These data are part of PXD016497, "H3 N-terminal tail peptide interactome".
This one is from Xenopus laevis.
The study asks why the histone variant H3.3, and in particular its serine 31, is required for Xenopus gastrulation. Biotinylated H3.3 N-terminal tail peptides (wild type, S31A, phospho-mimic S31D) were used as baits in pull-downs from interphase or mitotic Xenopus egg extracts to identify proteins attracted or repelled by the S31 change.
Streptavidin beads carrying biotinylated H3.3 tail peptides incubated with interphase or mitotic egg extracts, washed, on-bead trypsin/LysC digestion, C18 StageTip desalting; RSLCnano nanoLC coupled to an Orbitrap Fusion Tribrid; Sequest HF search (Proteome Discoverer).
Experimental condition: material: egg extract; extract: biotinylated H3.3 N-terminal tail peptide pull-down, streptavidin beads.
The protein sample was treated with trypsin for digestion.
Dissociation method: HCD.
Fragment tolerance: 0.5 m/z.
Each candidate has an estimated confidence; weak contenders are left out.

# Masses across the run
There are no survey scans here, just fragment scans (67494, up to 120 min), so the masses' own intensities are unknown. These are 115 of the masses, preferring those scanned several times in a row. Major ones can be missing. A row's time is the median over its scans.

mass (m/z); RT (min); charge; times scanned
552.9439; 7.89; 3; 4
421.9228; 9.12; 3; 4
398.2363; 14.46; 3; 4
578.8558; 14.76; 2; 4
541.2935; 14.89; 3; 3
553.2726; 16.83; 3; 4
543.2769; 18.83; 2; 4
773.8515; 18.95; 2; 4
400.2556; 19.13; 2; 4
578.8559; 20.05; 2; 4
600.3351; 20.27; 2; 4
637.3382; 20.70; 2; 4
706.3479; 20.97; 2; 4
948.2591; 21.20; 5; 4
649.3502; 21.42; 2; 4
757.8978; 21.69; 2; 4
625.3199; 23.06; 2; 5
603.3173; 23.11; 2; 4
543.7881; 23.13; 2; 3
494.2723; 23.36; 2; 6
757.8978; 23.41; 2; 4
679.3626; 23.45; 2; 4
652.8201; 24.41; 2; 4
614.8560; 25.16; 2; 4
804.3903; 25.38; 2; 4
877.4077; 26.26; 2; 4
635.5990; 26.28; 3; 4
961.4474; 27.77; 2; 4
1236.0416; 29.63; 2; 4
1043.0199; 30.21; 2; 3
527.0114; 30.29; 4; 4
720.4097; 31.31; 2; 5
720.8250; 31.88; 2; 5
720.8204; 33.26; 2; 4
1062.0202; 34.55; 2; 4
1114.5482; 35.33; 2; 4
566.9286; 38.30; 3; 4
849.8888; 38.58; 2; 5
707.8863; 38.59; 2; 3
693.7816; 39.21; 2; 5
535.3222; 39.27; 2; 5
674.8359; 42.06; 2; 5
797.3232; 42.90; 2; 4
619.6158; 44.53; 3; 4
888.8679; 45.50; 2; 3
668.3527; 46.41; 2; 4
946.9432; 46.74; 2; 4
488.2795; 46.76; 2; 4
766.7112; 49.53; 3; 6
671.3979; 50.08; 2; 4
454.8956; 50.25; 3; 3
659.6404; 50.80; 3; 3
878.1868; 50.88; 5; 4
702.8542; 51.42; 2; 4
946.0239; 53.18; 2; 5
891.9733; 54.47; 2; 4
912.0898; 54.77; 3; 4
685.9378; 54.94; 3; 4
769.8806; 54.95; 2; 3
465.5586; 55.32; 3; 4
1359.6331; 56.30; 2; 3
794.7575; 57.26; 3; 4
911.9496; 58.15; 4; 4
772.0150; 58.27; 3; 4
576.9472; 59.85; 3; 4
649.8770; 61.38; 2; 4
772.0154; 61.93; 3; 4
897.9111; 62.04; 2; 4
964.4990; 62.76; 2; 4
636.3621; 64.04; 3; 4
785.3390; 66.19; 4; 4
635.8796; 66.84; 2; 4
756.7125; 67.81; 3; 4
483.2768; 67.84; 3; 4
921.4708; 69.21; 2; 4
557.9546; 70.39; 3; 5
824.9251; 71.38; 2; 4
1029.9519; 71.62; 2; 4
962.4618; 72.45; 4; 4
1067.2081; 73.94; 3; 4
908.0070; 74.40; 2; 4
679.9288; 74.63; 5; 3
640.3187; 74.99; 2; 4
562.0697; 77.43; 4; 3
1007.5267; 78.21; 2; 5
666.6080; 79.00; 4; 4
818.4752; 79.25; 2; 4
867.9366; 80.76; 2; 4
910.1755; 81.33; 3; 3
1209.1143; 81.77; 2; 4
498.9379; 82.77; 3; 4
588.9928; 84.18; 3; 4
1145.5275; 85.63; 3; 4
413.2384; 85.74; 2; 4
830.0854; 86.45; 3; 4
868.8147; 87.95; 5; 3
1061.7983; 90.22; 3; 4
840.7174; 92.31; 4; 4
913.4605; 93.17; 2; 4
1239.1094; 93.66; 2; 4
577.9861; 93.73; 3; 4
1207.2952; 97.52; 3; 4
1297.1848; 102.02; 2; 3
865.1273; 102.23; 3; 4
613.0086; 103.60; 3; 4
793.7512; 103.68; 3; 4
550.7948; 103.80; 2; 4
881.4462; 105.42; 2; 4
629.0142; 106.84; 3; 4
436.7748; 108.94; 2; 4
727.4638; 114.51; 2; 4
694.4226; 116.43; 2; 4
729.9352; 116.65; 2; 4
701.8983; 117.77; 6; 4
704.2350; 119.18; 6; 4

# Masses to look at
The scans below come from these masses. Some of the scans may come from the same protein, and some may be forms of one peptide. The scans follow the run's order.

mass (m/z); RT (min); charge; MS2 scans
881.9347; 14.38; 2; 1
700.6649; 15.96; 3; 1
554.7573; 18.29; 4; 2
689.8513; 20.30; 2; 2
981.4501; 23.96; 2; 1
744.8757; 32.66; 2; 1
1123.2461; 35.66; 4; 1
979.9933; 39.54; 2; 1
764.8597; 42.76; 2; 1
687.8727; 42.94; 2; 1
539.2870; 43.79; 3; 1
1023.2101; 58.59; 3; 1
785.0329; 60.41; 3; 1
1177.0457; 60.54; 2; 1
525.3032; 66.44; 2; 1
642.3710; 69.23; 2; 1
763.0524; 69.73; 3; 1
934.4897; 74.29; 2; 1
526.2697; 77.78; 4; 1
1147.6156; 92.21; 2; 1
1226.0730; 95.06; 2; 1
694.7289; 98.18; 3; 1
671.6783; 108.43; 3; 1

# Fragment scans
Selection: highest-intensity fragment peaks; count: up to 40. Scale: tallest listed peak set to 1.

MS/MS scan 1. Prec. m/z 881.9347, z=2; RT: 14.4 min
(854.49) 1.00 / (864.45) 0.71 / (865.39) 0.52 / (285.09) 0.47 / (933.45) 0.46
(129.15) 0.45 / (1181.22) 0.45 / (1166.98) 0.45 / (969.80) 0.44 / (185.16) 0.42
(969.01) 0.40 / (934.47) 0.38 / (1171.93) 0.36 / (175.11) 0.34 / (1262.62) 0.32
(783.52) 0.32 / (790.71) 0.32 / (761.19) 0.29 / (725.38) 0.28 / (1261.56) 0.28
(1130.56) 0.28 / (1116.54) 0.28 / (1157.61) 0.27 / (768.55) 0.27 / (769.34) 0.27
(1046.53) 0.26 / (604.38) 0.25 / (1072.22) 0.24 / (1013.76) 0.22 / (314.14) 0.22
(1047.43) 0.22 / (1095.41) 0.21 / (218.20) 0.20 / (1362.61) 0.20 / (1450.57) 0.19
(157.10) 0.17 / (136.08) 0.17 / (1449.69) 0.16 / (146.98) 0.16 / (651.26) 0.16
Leading candidate: IAESTSQLAEEEEKAK
P(correct): 90%
From: Myosin, heavy chain 10, Non-muscle S homeolog isoform X1 (myh10.S, A0A1L8EN71)
Peaks accounted for: y1-H2O (129.15) | y1 (146.98) | a2 (157.10) | b2 (185.16) | y2 (218.20) | b3 (314.14) | y5 (604.38) | y13^2 (725.38) | y8 (933.45) | y9 (1046.53) | y9 13C (1047.43) | y10-NH3 (1157.61) | y11 (1261.56) | y12 (1362.61) | y13 (1449.69)

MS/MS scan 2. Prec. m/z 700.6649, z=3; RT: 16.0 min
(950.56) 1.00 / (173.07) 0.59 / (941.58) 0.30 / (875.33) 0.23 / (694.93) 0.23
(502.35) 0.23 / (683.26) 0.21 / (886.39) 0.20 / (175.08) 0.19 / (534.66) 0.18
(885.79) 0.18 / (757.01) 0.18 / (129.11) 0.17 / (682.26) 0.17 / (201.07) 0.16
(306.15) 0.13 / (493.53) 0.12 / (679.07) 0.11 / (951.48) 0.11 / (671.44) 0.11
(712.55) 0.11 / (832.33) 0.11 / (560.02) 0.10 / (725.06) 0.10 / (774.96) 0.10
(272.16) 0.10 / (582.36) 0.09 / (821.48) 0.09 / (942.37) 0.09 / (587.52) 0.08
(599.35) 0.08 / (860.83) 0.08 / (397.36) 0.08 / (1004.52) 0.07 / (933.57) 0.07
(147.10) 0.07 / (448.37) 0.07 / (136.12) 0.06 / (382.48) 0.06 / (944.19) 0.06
Leading candidate: SIEEETRNHEAQIQEMR
P(correct): 99%
From: Myosin, heavy chain 10, Non-muscle S homeolog isoform X1 (myh10.S, A0A1L8EN71)
Peaks accounted for: a2 (173.07) | y1 (175.08) | b2 (201.07) | y2 (306.15) | p-H2O^3 (694.93) | y12^2 (757.01) | y13^2 (821.48) | y7 (875.33) | y14^2 (886.39) | y15^2 (950.56) | y8 (1004.52)

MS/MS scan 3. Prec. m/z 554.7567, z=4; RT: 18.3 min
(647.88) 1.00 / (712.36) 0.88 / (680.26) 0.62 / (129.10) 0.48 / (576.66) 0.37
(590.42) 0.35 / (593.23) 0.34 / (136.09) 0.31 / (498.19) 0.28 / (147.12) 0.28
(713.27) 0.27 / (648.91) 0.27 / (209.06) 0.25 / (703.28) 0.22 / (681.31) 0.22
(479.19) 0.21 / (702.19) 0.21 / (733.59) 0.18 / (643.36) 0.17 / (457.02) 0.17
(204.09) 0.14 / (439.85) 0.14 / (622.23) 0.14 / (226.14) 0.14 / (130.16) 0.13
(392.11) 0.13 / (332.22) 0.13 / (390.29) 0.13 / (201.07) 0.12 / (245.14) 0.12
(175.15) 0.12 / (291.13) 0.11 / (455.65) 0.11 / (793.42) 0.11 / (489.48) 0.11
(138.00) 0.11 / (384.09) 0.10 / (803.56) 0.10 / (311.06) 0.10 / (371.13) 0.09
Leading candidate: HAEQERDELADEISNSTSGK
P(correct): 99%
From: Myosin, heavy chain 10, Non-muscle S homeolog isoform X1 (myh10.S, A0A1L8EN71)
Peaks accounted for: y1-H2O (129.10) | y1 (147.12) | y2 (204.09) | b2 (209.06) | y3 (291.13) | y4 (392.11) | y5 (479.19) | b8^2 (498.19) | b10^2 (590.42) | y6 (593.23) | b11^2 (647.88) | y7 (680.26) | y7 13C (681.31) | b12-H2O^2 (703.28) | b12^2 (712.36) | y14^2 (733.59) | y8 (793.42) | b14-H2O^2 (803.56)

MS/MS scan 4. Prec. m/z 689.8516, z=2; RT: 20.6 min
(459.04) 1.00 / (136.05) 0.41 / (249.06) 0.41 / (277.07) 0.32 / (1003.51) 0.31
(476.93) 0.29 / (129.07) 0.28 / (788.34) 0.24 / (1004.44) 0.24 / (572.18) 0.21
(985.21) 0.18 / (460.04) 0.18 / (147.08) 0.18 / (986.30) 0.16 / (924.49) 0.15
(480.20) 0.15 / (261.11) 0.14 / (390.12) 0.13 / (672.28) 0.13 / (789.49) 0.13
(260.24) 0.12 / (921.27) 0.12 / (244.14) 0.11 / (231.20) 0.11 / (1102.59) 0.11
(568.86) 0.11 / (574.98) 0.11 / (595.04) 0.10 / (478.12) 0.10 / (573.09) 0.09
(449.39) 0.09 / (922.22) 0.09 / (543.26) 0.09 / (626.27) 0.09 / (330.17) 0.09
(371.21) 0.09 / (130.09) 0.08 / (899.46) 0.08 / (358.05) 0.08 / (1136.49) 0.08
Leading candidate: EFVSQNNTAQIK
P(correct): 99%
From: Protein VAC14 homolog (vac14, Q68F38)
Peaks accounted for: y1-H2O (129.07) | y1 (147.08) | a2 (249.06) | y2 (260.24) | b2 (277.07) | b3-H2O (358.05) | y3-NH3 (371.21) | y8^2 (459.04) | y5-NH3 (543.26) | y7 (788.34) | y7 13C (789.49) | y8-NH3 (899.46) | y9 (1003.51) | y9 13C (1004.44) | y10 (1102.59)

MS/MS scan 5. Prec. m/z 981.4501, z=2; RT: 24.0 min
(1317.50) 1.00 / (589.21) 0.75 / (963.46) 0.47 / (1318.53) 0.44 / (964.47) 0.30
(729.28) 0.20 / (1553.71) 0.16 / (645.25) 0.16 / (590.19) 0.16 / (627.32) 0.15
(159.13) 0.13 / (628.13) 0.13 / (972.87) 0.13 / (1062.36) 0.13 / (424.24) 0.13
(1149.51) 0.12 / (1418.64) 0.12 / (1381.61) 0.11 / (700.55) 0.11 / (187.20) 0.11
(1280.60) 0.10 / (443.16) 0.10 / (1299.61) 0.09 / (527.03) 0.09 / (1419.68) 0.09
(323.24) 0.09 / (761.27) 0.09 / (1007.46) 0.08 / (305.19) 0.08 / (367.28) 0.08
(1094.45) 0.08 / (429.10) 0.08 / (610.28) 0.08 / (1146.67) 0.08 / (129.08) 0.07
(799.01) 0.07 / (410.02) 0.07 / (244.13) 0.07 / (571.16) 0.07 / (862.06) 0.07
Leading candidate: SVENNTPASVTTGDPETDK
P(correct): 99%
From: Eukaryotic translation initiation factor 2A (eif2a.L, A0A1L8GAF3)
Peaks accounted for: y1-H2O (129.08) | a2 (159.13) | b2 (187.20) | y2-H2O (244.13) | b5-NH3 (527.03) | y5-H2O (571.16) | y5 (589.21) | y5 13C (590.19) | b6-H2O (627.32) | b6 (645.25) | y7 (761.27) | y8 (862.06) | y9 (963.46) | y9 13C (964.47) | y10 (1062.36) | y11 (1149.51) | y13-H2O (1299.61) | y13 (1317.50) | y13 13C (1318.53) | y14 (1418.64) | y14 13C (1419.68)

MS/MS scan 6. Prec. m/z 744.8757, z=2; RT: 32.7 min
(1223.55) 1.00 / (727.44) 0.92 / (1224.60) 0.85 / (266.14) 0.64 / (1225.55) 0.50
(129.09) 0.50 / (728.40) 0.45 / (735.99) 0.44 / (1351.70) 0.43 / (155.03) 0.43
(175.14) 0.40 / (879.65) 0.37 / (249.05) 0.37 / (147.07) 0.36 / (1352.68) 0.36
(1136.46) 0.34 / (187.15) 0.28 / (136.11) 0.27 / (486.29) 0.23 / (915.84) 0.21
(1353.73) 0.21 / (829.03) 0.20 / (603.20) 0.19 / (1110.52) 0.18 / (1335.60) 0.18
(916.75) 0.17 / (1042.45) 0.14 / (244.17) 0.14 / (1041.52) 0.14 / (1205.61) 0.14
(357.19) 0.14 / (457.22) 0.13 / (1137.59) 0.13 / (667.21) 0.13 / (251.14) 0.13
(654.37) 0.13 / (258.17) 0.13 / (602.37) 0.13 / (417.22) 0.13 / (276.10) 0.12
Leading candidate: HQSGSLLYGELER
P(correct): 99%
From: Myosin, heavy chain 10, Non-muscle S homeolog isoform X1 (myh10.S, A0A1L8EN71)
Peaks accounted for: imm Y (136.11) | y1 (175.14) | b2-NH3 (249.05) | b2 (266.14) | y3 (417.22) | y5 (603.20) | p-H2O^2 (735.99) | y7 (879.65) | y10 (1136.46) | y10 13C (1137.59) | y11-H2O (1205.61) | y11 (1223.55) | y11 13C (1224.60) | y12 (1351.70) | y12 13C (1352.68)

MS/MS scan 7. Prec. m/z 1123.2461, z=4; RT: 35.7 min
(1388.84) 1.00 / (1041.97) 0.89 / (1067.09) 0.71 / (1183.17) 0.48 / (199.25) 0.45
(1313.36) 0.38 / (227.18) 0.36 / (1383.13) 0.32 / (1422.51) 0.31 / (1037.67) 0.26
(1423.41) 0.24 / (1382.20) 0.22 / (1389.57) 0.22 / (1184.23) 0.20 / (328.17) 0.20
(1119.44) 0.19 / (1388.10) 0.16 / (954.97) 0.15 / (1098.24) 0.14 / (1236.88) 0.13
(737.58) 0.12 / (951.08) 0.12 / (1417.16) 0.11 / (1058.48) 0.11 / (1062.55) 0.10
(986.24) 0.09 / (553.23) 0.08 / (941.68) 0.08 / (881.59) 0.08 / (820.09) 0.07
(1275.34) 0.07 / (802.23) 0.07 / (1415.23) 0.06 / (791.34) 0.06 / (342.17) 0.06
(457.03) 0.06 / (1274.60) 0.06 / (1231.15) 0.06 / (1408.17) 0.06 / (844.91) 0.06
Leading candidate: LITPEDDETDEVRQSPATQPDEDFSSNHENSSQHTTYNR
P(correct): 90%
From: Protein VAC14 homolog (vac14, Q68F38)
Peaks accounted for: a2 (199.25) | b2 (227.18) | b3 (328.17) | y4 (553.23) | y12^2 (737.58) | y6 (791.34) | y15^2 (881.59) | y16^2 (954.97) | y20^2 (1183.17) | y33^3 (1274.60) | b35^3 or y34^3 (1313.36)

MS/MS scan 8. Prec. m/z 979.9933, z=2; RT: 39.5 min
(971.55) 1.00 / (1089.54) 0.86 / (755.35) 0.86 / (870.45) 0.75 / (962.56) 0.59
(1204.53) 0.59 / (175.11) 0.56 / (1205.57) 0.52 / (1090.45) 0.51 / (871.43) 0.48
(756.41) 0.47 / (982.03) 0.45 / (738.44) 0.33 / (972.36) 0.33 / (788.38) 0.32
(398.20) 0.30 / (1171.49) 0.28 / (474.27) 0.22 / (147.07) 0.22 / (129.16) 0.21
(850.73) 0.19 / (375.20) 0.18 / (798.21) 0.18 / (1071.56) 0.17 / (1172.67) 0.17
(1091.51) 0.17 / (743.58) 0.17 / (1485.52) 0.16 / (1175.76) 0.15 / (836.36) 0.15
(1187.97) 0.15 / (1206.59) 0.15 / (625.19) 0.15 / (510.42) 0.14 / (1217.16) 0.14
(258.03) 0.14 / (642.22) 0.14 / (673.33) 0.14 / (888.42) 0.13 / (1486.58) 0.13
Leading candidate: LQRELDDATEANEVLSR
P(correct): 90%
From: Myosin, heavy chain 10, Non-muscle S homeolog isoform X1 (myh10.S, A0A1L8EN71)
Peaks accounted for: y1 (175.11) | y3 (375.20) | b3 (398.20) | y4 (474.27) | b6-NH3 (738.44) | b13^2 (743.58) | b6 (755.35) | b6 13C (756.41) | y7 (788.38) | b7 (870.45) | b7 13C (871.43) | y10-H2O (1071.56) | y10 (1089.54) | y10 13C (1090.45) | b10 (1171.49) | b10 13C (1172.67) | y11 (1204.53) | y11 13C (1205.57) | b13 (1485.52) | b13 13C (1486.58)

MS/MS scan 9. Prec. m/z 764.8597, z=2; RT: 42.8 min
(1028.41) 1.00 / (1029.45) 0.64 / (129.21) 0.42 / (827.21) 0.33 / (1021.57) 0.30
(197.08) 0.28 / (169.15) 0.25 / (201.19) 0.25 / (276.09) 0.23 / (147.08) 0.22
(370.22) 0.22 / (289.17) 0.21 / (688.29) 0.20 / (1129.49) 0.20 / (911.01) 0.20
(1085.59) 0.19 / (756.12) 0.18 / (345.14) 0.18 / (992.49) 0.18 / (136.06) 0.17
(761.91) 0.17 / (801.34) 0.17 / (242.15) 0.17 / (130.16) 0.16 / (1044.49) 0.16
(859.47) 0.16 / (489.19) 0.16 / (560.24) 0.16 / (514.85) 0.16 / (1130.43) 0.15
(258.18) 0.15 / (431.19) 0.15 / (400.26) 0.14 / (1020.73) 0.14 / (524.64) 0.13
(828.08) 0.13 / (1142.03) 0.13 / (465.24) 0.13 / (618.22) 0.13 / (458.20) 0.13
Leading candidate: AGLSATPGMSAYGMSK
P(correct): 90%
From: Dihydropteridine reductase (qdpr.L, Q52KN0)
Peaks accounted for: b2 or y1-H2O (129.21) | imm Y (136.06) | y1 (147.08) | b3 (242.15) | b5 (400.26) | y10^2 (514.85) | p-H2O^2 (756.12) | y10 (1028.41) | y10 13C (1029.45) | y11 (1129.49) | y11 13C (1130.43)

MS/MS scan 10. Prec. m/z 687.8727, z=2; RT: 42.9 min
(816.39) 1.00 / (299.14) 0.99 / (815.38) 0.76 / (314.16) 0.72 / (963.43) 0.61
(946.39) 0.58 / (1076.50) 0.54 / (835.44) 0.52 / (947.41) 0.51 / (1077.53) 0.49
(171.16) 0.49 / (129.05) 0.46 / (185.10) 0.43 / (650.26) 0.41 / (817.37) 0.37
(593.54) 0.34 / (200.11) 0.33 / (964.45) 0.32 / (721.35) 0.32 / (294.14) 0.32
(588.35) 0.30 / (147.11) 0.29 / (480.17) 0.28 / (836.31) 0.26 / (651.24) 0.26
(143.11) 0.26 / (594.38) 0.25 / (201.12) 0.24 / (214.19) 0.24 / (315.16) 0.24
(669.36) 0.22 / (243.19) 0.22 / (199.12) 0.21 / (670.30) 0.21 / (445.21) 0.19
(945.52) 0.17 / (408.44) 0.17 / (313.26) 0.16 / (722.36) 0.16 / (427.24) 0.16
Leading candidate: VAQIQNAGLGEFK
P(correct): 99%
From: Pre-mRNA-splicing factor ISY1 homolog (isy1.L, Q6GQ78)
Peaks accounted for: y1-H2O (129.05) | a2 (143.11) | y1 (147.11) | b2 (171.16) | y2 (294.14) | b3 (299.14) | y4 (480.17) | y6 (650.26) | y7 (721.35) | y7 13C (722.36) | y8 (835.44) | y8 13C (836.31) | y9-H2O (945.52) | y9 (963.43) | y9 13C (964.45) | y10 (1076.50)

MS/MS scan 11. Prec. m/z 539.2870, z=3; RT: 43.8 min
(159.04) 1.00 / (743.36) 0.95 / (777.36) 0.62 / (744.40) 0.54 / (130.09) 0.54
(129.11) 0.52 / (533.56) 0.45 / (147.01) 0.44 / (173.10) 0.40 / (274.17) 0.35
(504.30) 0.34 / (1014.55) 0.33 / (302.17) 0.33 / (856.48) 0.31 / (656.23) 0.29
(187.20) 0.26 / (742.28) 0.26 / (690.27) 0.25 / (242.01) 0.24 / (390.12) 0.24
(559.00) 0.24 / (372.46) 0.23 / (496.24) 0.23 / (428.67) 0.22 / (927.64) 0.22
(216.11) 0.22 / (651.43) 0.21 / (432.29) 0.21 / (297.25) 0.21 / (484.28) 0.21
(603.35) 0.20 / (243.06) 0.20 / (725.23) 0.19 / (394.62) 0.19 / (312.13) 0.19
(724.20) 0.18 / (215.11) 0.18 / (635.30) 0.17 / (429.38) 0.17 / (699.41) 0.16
Leading candidate: QSVWTSAISSHLATK
P(correct): 99%
From: Dihydropteridine reductase (qdpr.L, Q52KN0)
Peaks accounted for: y1-H2O (129.11) | y1-NH3 (130.09) | y1 (147.01) | imm W (159.04) | b2 (216.11) | y7^2 (372.46) | y4 (432.29) | b4-NH3 (484.28) | p-H2O^3 (533.56) | y12^2 (651.43) | y6 (656.23) | y7 (743.36) | y8 (856.48) | y9 (927.64) | y10 (1014.55)

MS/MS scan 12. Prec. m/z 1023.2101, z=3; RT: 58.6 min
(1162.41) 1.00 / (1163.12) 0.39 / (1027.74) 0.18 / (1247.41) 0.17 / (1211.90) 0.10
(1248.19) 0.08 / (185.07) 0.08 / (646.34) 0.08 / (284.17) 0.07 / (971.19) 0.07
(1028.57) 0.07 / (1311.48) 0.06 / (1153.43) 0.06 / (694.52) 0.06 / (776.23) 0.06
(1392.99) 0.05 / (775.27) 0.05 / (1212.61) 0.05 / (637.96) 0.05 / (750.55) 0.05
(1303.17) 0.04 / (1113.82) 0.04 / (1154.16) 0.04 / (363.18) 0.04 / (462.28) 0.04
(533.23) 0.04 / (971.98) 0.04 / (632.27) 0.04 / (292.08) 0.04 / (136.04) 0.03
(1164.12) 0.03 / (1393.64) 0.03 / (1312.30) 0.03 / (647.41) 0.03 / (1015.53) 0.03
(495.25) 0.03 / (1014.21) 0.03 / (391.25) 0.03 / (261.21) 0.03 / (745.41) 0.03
Leading candidate: AIVYQAVPGDLPTQDTKPTEAYRPPALR
P(correct): 90%
From: Eukaryotic translation initiation factor 2A (eif2a.L, A0A1L8GAF3)
Peaks accounted for: imm Y (136.04) | b2 (185.07) | b3 (284.17) | b6 (646.34) | b6 13C (647.41) | b7 (745.41) | y13^2 (750.55) | y21^3 (775.27) | y17^2 (971.19) | y18^2 (1027.74) | y20^2 (1113.82) | y21^2 (1162.41) | y22^2 (1211.90) | y23^2 (1247.41) | y24^2 (1311.48) | y25^2 (1392.99)

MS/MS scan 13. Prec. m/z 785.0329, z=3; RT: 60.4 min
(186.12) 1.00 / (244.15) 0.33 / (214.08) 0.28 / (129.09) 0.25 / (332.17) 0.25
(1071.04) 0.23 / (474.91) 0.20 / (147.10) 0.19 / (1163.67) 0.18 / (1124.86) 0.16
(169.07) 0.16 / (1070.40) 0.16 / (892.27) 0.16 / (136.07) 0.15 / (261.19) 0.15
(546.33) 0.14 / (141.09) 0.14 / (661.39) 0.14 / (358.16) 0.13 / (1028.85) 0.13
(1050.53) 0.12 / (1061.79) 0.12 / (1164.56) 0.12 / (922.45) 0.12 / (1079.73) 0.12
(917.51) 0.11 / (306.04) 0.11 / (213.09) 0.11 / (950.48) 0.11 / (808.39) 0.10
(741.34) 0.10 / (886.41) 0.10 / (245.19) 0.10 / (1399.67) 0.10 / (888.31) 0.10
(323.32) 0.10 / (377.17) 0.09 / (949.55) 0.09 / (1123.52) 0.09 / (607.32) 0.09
Leading candidate: NVNNEVHFFENSNFDTIANK
P(correct): 99%
From: Eukaryotic translation initiation factor 2A (eif2a.L, A0A1L8GAF3)
Peaks accounted for: y1-H2O (129.09) | y1 (147.10) | a2 (186.12) | b2 (214.08) | y2-NH3 (244.15) | y2 (261.19) | y3 (332.17) | y5 (546.33) | y6 (661.39) | y7 (808.39) | y15^2 (892.27) | y8 (922.45) | y18^2 (1070.40) | y10 (1123.52) | y12 (1399.67)

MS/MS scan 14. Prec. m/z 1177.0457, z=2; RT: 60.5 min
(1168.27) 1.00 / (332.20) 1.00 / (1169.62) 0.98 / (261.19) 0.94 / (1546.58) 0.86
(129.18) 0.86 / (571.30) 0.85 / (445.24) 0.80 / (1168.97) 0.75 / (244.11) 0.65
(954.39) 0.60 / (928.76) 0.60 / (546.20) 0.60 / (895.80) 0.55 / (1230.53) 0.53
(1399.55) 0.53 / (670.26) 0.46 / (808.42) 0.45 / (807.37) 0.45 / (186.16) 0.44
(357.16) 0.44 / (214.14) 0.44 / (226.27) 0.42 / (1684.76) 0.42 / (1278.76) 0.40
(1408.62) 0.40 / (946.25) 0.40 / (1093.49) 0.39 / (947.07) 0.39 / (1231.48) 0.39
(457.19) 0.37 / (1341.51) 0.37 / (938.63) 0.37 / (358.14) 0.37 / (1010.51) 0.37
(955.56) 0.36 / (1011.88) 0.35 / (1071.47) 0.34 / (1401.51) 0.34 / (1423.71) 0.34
Same neutral mass as scan 13, in a different charge state and at about the same time. Recurring here: scan 13's b2, y2, y3, y5, y7 and y12.
Leading candidate: NVNNEVHFFENSNFDTIANK
P(correct): 99%
From: Eukaryotic translation initiation factor 2A (eif2a.L, A0A1L8GAF3)
Peaks accounted for: a2 (186.16) | b2 (214.14) | y2 (261.19) | y3 (332.20) | y4 (445.24) | y5 (546.20) | b5 (571.30) | b6 (670.26) | b7 (807.37) | y7 (808.42) | b8 (954.39) | b8 13C (955.56) | p-H2O^2 (1168.27) | p-NH3^2 (1168.97) | b10 (1230.53) | b10 13C (1231.48) | y12 (1399.55) | y13 (1546.58)

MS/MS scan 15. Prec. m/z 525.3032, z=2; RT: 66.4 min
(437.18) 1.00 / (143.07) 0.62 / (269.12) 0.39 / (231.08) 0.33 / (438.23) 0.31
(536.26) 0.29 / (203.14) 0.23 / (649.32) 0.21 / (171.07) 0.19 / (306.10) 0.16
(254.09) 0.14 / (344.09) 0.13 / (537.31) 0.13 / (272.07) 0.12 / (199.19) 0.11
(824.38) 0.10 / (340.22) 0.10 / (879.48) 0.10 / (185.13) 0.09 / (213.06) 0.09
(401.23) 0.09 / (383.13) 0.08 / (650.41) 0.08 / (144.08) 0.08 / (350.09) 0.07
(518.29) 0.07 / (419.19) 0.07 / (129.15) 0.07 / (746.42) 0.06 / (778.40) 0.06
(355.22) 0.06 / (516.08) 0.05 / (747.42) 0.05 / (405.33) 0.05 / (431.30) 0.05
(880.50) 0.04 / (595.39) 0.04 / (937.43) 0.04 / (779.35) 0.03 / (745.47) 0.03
Leading candidate: GITELVPAHL
P(correct): 99%
From: Dihydropteridine reductase (qdpr.L, Q52KN0)
Peaks accounted for: a2 (143.07) | b2 (171.07) | b3-H2O (254.09) | y2 (269.12) | b3 (272.07) | y3 (340.22) | b4-H2O (383.13) | b4 (401.23) | y4-H2O (419.19) | y8-H2O^2 (431.30) | y4 (437.18) | y4 13C (438.23) | y5-H2O (518.29) | y5 (536.26) | y5 13C (537.31) | b6-H2O (595.39) | y6 (649.32) | y6 13C (650.41) | y7 (778.40) | y7 13C (779.35) | y8 (879.48) | y8 13C (880.50)

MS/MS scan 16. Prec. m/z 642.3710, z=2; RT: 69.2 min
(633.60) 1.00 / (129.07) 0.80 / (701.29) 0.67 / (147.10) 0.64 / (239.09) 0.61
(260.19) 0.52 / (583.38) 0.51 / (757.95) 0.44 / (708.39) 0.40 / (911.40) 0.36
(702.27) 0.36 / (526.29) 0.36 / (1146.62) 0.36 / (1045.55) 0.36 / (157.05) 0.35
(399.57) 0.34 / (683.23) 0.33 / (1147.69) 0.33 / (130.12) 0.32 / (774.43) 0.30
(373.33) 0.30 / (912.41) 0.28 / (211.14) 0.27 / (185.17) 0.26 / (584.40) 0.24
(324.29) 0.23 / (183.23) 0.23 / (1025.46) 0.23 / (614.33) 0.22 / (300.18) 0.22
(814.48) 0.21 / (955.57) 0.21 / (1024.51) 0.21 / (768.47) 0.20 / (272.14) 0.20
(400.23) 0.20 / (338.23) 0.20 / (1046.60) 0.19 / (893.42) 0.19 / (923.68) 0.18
Leading candidate: HTDSLFPILLK
P(correct): 99%
From: Protein VAC14 homolog (vac14, Q68F38)
Peaks accounted for: y1-H2O (129.07) | y1 (147.10) | a2 (211.14) | b2 (239.09) | y2 (260.19) | y3 (373.33) | y5 (583.38) | y5 13C (584.40) | p-H2O^2 (633.60) | b6 (701.29) | b6 13C (702.27) | b8-H2O (893.42) | b8 (911.40) | b9 (1024.51) | y9 (1045.55) | y9 13C (1046.60) | y10 (1146.62) | y10 13C (1147.69)

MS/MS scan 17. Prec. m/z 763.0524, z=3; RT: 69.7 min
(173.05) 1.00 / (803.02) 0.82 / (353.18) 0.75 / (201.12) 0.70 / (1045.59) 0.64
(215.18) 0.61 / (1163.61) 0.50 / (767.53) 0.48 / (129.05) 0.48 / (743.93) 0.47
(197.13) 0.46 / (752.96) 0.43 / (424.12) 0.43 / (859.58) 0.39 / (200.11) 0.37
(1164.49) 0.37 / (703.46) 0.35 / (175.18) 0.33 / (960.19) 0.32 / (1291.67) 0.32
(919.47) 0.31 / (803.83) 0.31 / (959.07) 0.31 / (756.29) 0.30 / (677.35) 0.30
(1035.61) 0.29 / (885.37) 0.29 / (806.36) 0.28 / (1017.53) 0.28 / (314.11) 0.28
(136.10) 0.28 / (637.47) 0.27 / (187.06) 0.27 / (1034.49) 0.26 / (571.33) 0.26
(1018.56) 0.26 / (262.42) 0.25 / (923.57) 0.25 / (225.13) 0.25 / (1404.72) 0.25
Leading candidate: ELQAQIAELQEDLESEKASR
P(correct): 99%
From: Myosin, heavy chain 10, Non-muscle S homeolog isoform X1 (myh10.S, A0A1L8EN71)
Peaks accounted for: y1 (175.18) | a2 (215.18) | b2-H2O (225.13) | y11-H2O^2 (637.47) | y6 (677.35) | y13^2 (767.53) | y14^2 (803.02) | y7 (806.36) | y15^2 (859.58) | y8 (919.47) | y16^2 (923.57) | y17^2 (959.07) | y9-NH3 (1017.53) | y9 (1034.49) | y10 (1163.61) | y10 13C (1164.49) | y11 (1291.67) | y12 (1404.72)

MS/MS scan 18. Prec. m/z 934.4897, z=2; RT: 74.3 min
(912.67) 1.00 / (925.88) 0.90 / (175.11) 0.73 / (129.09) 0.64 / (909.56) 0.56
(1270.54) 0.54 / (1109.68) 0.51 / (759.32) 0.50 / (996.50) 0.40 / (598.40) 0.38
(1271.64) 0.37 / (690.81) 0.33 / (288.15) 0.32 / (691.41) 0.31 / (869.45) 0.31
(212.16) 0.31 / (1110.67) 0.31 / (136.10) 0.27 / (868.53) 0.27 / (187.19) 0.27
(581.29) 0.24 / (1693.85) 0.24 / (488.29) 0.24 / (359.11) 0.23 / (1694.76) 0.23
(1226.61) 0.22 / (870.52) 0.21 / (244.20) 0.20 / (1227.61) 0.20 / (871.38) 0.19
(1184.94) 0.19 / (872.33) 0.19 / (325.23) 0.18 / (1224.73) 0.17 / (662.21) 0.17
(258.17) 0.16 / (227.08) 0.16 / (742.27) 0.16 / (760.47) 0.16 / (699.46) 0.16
Leading candidate: [+42.0106]-MNAERDLSPLTPNIVR
P(correct): 99%
From: Protein VAC14 homolog (vac14, Q68F38)
Peaks accounted for: y1 (175.11) | b2 (288.15) | b3 (359.11) | b4 (488.29) | y5-NH3 (581.29) | y5 (598.40) | y12^2 (690.81) | y6 (699.46) | b6-NH3 (742.27) | b6 (759.32) | b6 13C (760.47) | y8 (909.56) | p-H2O^2 (925.88) | y9 (996.50) | y10 (1109.68) | y10 13C (1110.67) | y11 (1224.73) | b11 (1270.54) | b11 13C (1271.64) | b15 (1693.85) | b15 13C (1694.76)

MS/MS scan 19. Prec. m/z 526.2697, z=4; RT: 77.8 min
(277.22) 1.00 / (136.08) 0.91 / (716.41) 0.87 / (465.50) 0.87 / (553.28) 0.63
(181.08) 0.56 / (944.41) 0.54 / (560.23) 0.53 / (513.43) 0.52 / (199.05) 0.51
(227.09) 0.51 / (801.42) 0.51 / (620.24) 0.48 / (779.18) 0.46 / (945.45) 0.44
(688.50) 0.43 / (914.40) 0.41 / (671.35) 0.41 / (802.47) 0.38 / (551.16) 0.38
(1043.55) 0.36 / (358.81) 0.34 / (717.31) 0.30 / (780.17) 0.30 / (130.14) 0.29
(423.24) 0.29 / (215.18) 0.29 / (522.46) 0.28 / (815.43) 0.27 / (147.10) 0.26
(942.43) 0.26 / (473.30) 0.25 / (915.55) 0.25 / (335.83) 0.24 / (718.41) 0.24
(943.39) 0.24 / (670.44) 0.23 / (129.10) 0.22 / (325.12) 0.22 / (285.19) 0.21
Leading candidate: EDPARIDYVELLQHFEK
P(correct): 99%
From: Protein VAC14 homolog (vac14, Q68F38)
Peaks accounted for: y1-H2O (129.10) | y1-NH3 (130.14) | imm Y (136.08) | y1 (147.10) | b2-H2O (227.09) | b5^2 (285.19) | y3 (423.24) | y8^2 (522.46) | y4 (560.23) | y15^3 (620.24) | y5-H2O (670.44) | y5 (688.50) | y6 (801.42) | y7 (914.40) | y7 13C (915.55) | b8-H2O (942.43) | y8 (1043.55)

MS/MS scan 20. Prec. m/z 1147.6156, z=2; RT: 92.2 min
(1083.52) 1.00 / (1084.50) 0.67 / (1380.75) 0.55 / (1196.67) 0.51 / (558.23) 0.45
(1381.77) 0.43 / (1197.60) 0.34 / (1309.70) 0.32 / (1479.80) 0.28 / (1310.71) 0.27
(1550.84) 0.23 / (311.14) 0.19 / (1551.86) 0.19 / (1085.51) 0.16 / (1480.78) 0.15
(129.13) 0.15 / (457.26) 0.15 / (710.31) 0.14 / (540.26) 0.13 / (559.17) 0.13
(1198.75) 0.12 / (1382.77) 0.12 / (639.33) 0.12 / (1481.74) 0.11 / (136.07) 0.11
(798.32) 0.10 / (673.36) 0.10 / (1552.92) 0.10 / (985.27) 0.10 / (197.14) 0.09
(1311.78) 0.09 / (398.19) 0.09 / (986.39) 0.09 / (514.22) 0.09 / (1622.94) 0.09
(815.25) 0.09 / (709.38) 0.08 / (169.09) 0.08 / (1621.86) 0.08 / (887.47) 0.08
Leading candidate: SGMPVNSAAVAILPVTLDTPANR
P(correct): 99%
From: Dihydropteridine reductase (qdpr.L, Q52KN0)
Peaks accounted for: y4 (457.26) | y5-H2O (540.26) | y5 (558.23) | y5 13C (559.17) | y6 or b7 (673.36) | b9-NH3 (798.32) | b9 (815.25) | y8 (887.47) | y10 (1083.52) | y10 13C (1084.50) | y11 (1196.67) | y11 13C (1197.60) | y12 (1309.70) | y12 13C (1310.71) | y13 (1380.75) | y13 13C (1381.77) | y14 (1479.80) | y14 13C (1480.78) | y15 (1550.84) | y15 13C (1551.86) | y16 or b17 (1621.86)

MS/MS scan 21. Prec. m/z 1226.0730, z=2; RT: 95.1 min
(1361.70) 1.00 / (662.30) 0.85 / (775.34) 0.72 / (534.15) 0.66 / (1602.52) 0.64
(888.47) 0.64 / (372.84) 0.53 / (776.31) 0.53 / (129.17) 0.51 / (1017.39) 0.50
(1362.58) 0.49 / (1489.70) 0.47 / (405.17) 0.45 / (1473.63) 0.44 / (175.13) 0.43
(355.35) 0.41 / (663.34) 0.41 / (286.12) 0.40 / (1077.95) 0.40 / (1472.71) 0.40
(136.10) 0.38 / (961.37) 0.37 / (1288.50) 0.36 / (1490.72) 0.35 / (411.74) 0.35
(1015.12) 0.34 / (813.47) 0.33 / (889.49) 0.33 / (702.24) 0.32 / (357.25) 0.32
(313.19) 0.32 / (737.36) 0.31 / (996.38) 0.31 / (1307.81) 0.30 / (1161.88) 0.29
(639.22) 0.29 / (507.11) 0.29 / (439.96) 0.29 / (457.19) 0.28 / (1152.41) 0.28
Leading candidate: DVASMESQLQDTQELLQEETR isolated at M+1
P(correct): 99%
From: Myosin, heavy chain 10, Non-muscle S homeolog isoform X1 (myh10.S, A0A1L8EN71)
Peaks accounted for: y1 (175.13) | b3 (286.12) | y3 (405.17) | y4 (534.15) | y5 (662.30) | y5 13C (663.34) | b7-H2O (702.24) | y6 (775.34) | y7 (888.47) | y7 13C (889.49) | b9 (961.37) | y8 (1017.39) | b12-NH3 (1288.50) | y11 (1361.70) | y11 13C (1362.58) | y12 (1489.70) | y12 13C (1490.72)

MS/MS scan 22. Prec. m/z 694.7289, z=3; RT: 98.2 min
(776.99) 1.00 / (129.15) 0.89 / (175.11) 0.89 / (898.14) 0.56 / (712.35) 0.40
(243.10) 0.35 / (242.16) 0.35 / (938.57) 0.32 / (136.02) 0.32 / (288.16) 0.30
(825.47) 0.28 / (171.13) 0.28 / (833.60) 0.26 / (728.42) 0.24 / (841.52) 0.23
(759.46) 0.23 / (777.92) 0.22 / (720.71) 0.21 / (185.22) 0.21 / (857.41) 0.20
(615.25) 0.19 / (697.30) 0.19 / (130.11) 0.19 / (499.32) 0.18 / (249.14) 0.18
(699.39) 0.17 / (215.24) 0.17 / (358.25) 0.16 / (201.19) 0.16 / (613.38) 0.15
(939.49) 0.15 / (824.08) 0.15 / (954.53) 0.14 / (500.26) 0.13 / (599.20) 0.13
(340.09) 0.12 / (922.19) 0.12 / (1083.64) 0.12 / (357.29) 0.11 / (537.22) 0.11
Leading candidate: IQKENVLLKELEDLELGV
P(correct): 99%
From: Eukaryotic translation initiation factor 2A (eif2a.L, A0A1L8GAF3)
Peaks accounted for: y2 (175.11) | b2 (242.16) | y3 (288.16) | b4 (499.32) | b15^3 (599.20) | b5 (613.38) | b6 (712.35) | b13^2 (776.99) | b7 (825.47) | b14^2 (833.60) | y15^2 (857.41) | b15^2 (898.14) | b8 (938.57) | b8 13C (939.49) | b16^2 (954.53)

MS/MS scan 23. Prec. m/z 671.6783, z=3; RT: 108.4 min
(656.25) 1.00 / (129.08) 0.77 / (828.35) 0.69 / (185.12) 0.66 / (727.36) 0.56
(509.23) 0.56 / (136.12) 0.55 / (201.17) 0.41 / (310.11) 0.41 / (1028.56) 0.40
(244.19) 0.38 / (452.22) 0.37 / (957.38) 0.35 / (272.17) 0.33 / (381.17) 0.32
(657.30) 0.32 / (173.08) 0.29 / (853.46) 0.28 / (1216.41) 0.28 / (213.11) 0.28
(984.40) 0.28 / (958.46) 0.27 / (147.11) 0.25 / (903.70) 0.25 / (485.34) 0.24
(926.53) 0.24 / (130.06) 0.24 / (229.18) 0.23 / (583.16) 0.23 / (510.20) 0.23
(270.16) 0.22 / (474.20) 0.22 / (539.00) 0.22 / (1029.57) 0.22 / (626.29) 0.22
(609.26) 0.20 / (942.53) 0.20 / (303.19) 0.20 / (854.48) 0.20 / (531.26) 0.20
Leading candidate: IVGLDQVAGMAETAFGAAYK isolated at M+1
P(correct): 99%
From: Myosin, heavy chain 10, Non-muscle S homeolog isoform X1 (myh10.S, A0A1L8EN71)
Peaks accounted for: y1-H2O (129.08) | imm Y (136.12) | y1 (147.11) | a2 (185.12) | b2 (213.11) | b3 (270.16) | y2 (310.11) | y3 (381.17) | y4 (452.22) | y5 (509.23) | y5 13C (510.20) | b6-NH3 or y12^2 (609.26) | b6 (626.29) | y6 (656.25) | y6 13C (657.30) | y7 (727.36) | y8 (828.35) | b9 (853.46) | b9 13C (854.48) | y9 (957.38) | y9 13C (958.46) | b10 (984.40) | y10 (1028.56) | y10 13C (1029.57) | y12 (1216.41)

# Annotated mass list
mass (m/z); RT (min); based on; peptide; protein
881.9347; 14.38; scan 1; IAESTSQLAEEEEKAK; myh10.S
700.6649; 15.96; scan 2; SIEEETRNHEAQIQEMR; myh10.S
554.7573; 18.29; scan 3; HAEQERDELADEISNSTSGK; myh10.S
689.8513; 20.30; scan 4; EFVSQNNTAQIK; vac14
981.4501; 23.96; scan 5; SVENNTPASVTTGDPETDK; eif2a.L
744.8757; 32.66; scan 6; HQSGSLLYGELER; myh10.S
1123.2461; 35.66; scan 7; LITPEDDETDEVRQSPATQPDEDFSSNHENSSQHTTYNR; vac14
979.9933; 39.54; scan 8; LQRELDDATEANEVLSR; myh10.S
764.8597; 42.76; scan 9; AGLSATPGMSAYGMSK; qdpr.L
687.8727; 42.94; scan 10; VAQIQNAGLGEFK; isy1.L
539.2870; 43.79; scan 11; QSVWTSAISSHLATK; qdpr.L
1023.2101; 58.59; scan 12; AIVYQAVPGDLPTQDTKPTEAYRPPALR; eif2a.L
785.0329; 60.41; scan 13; NVNNEVHFFENSNFDTIANK; eif2a.L
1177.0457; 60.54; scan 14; NVNNEVHFFENSNFDTIANK; eif2a.L
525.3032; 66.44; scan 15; GITELVPAHL; qdpr.L
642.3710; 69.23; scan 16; HTDSLFPILLK; vac14
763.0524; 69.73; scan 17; ELQAQIAELQEDLESEKASR; myh10.S
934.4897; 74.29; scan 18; [+42.0106]-MNAERDLSPLTPNIVR; vac14
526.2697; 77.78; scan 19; EDPARIDYVELLQHFEK; vac14
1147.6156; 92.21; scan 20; SGMPVNSAAVAILPVTLDTPANR; qdpr.L
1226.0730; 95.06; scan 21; DVASMESQLQDTQELLQEETR isolated at M+1; myh10.S
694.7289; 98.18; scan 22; IQKENVLLKELEDLELGV; eif2a.L
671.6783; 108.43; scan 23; IVGLDQVAGMAETAFGAAYK isolated at M+1; myh10.S

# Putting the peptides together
- Scans 1, 2, 3, 6, 8, 17, 21 and 23: 8 peptides of Myosin, heavy chain 10, Non-muscle S homeolog isoform X1 (myh10.S, A0A1L8EN71). These scans cover residues 220-232, 641-660, 1024-1039, 1131-1150, 1198-1214, 1325-1345, 1721-1740 and 1919-1935 of its 1993 residues.
- Scans 4, 7, 16, 18 and 19: 5 peptides of Protein VAC14 homolog (vac14, Q68F38). These scans cover residues 1-16, 39-50, 331-369, 441-451 and 741-757 of its 782 residues.
- Scans 5, 12, 13, 14 and 22: 4 peptides of Eukaryotic translation initiation factor 2A (eif2a.L, A0A1L8GAF3). These scans cover residues 145-164, 425-452, 512-530 and 563-580 of its 580 residues.
- Scans 9, 11, 15 and 20: 4 peptides of Dihydropteridine reductase (qdpr.L, Q52KN0). These scans cover residues 107-121, 136-151, 166-188 and 232-241 of its 241 residues.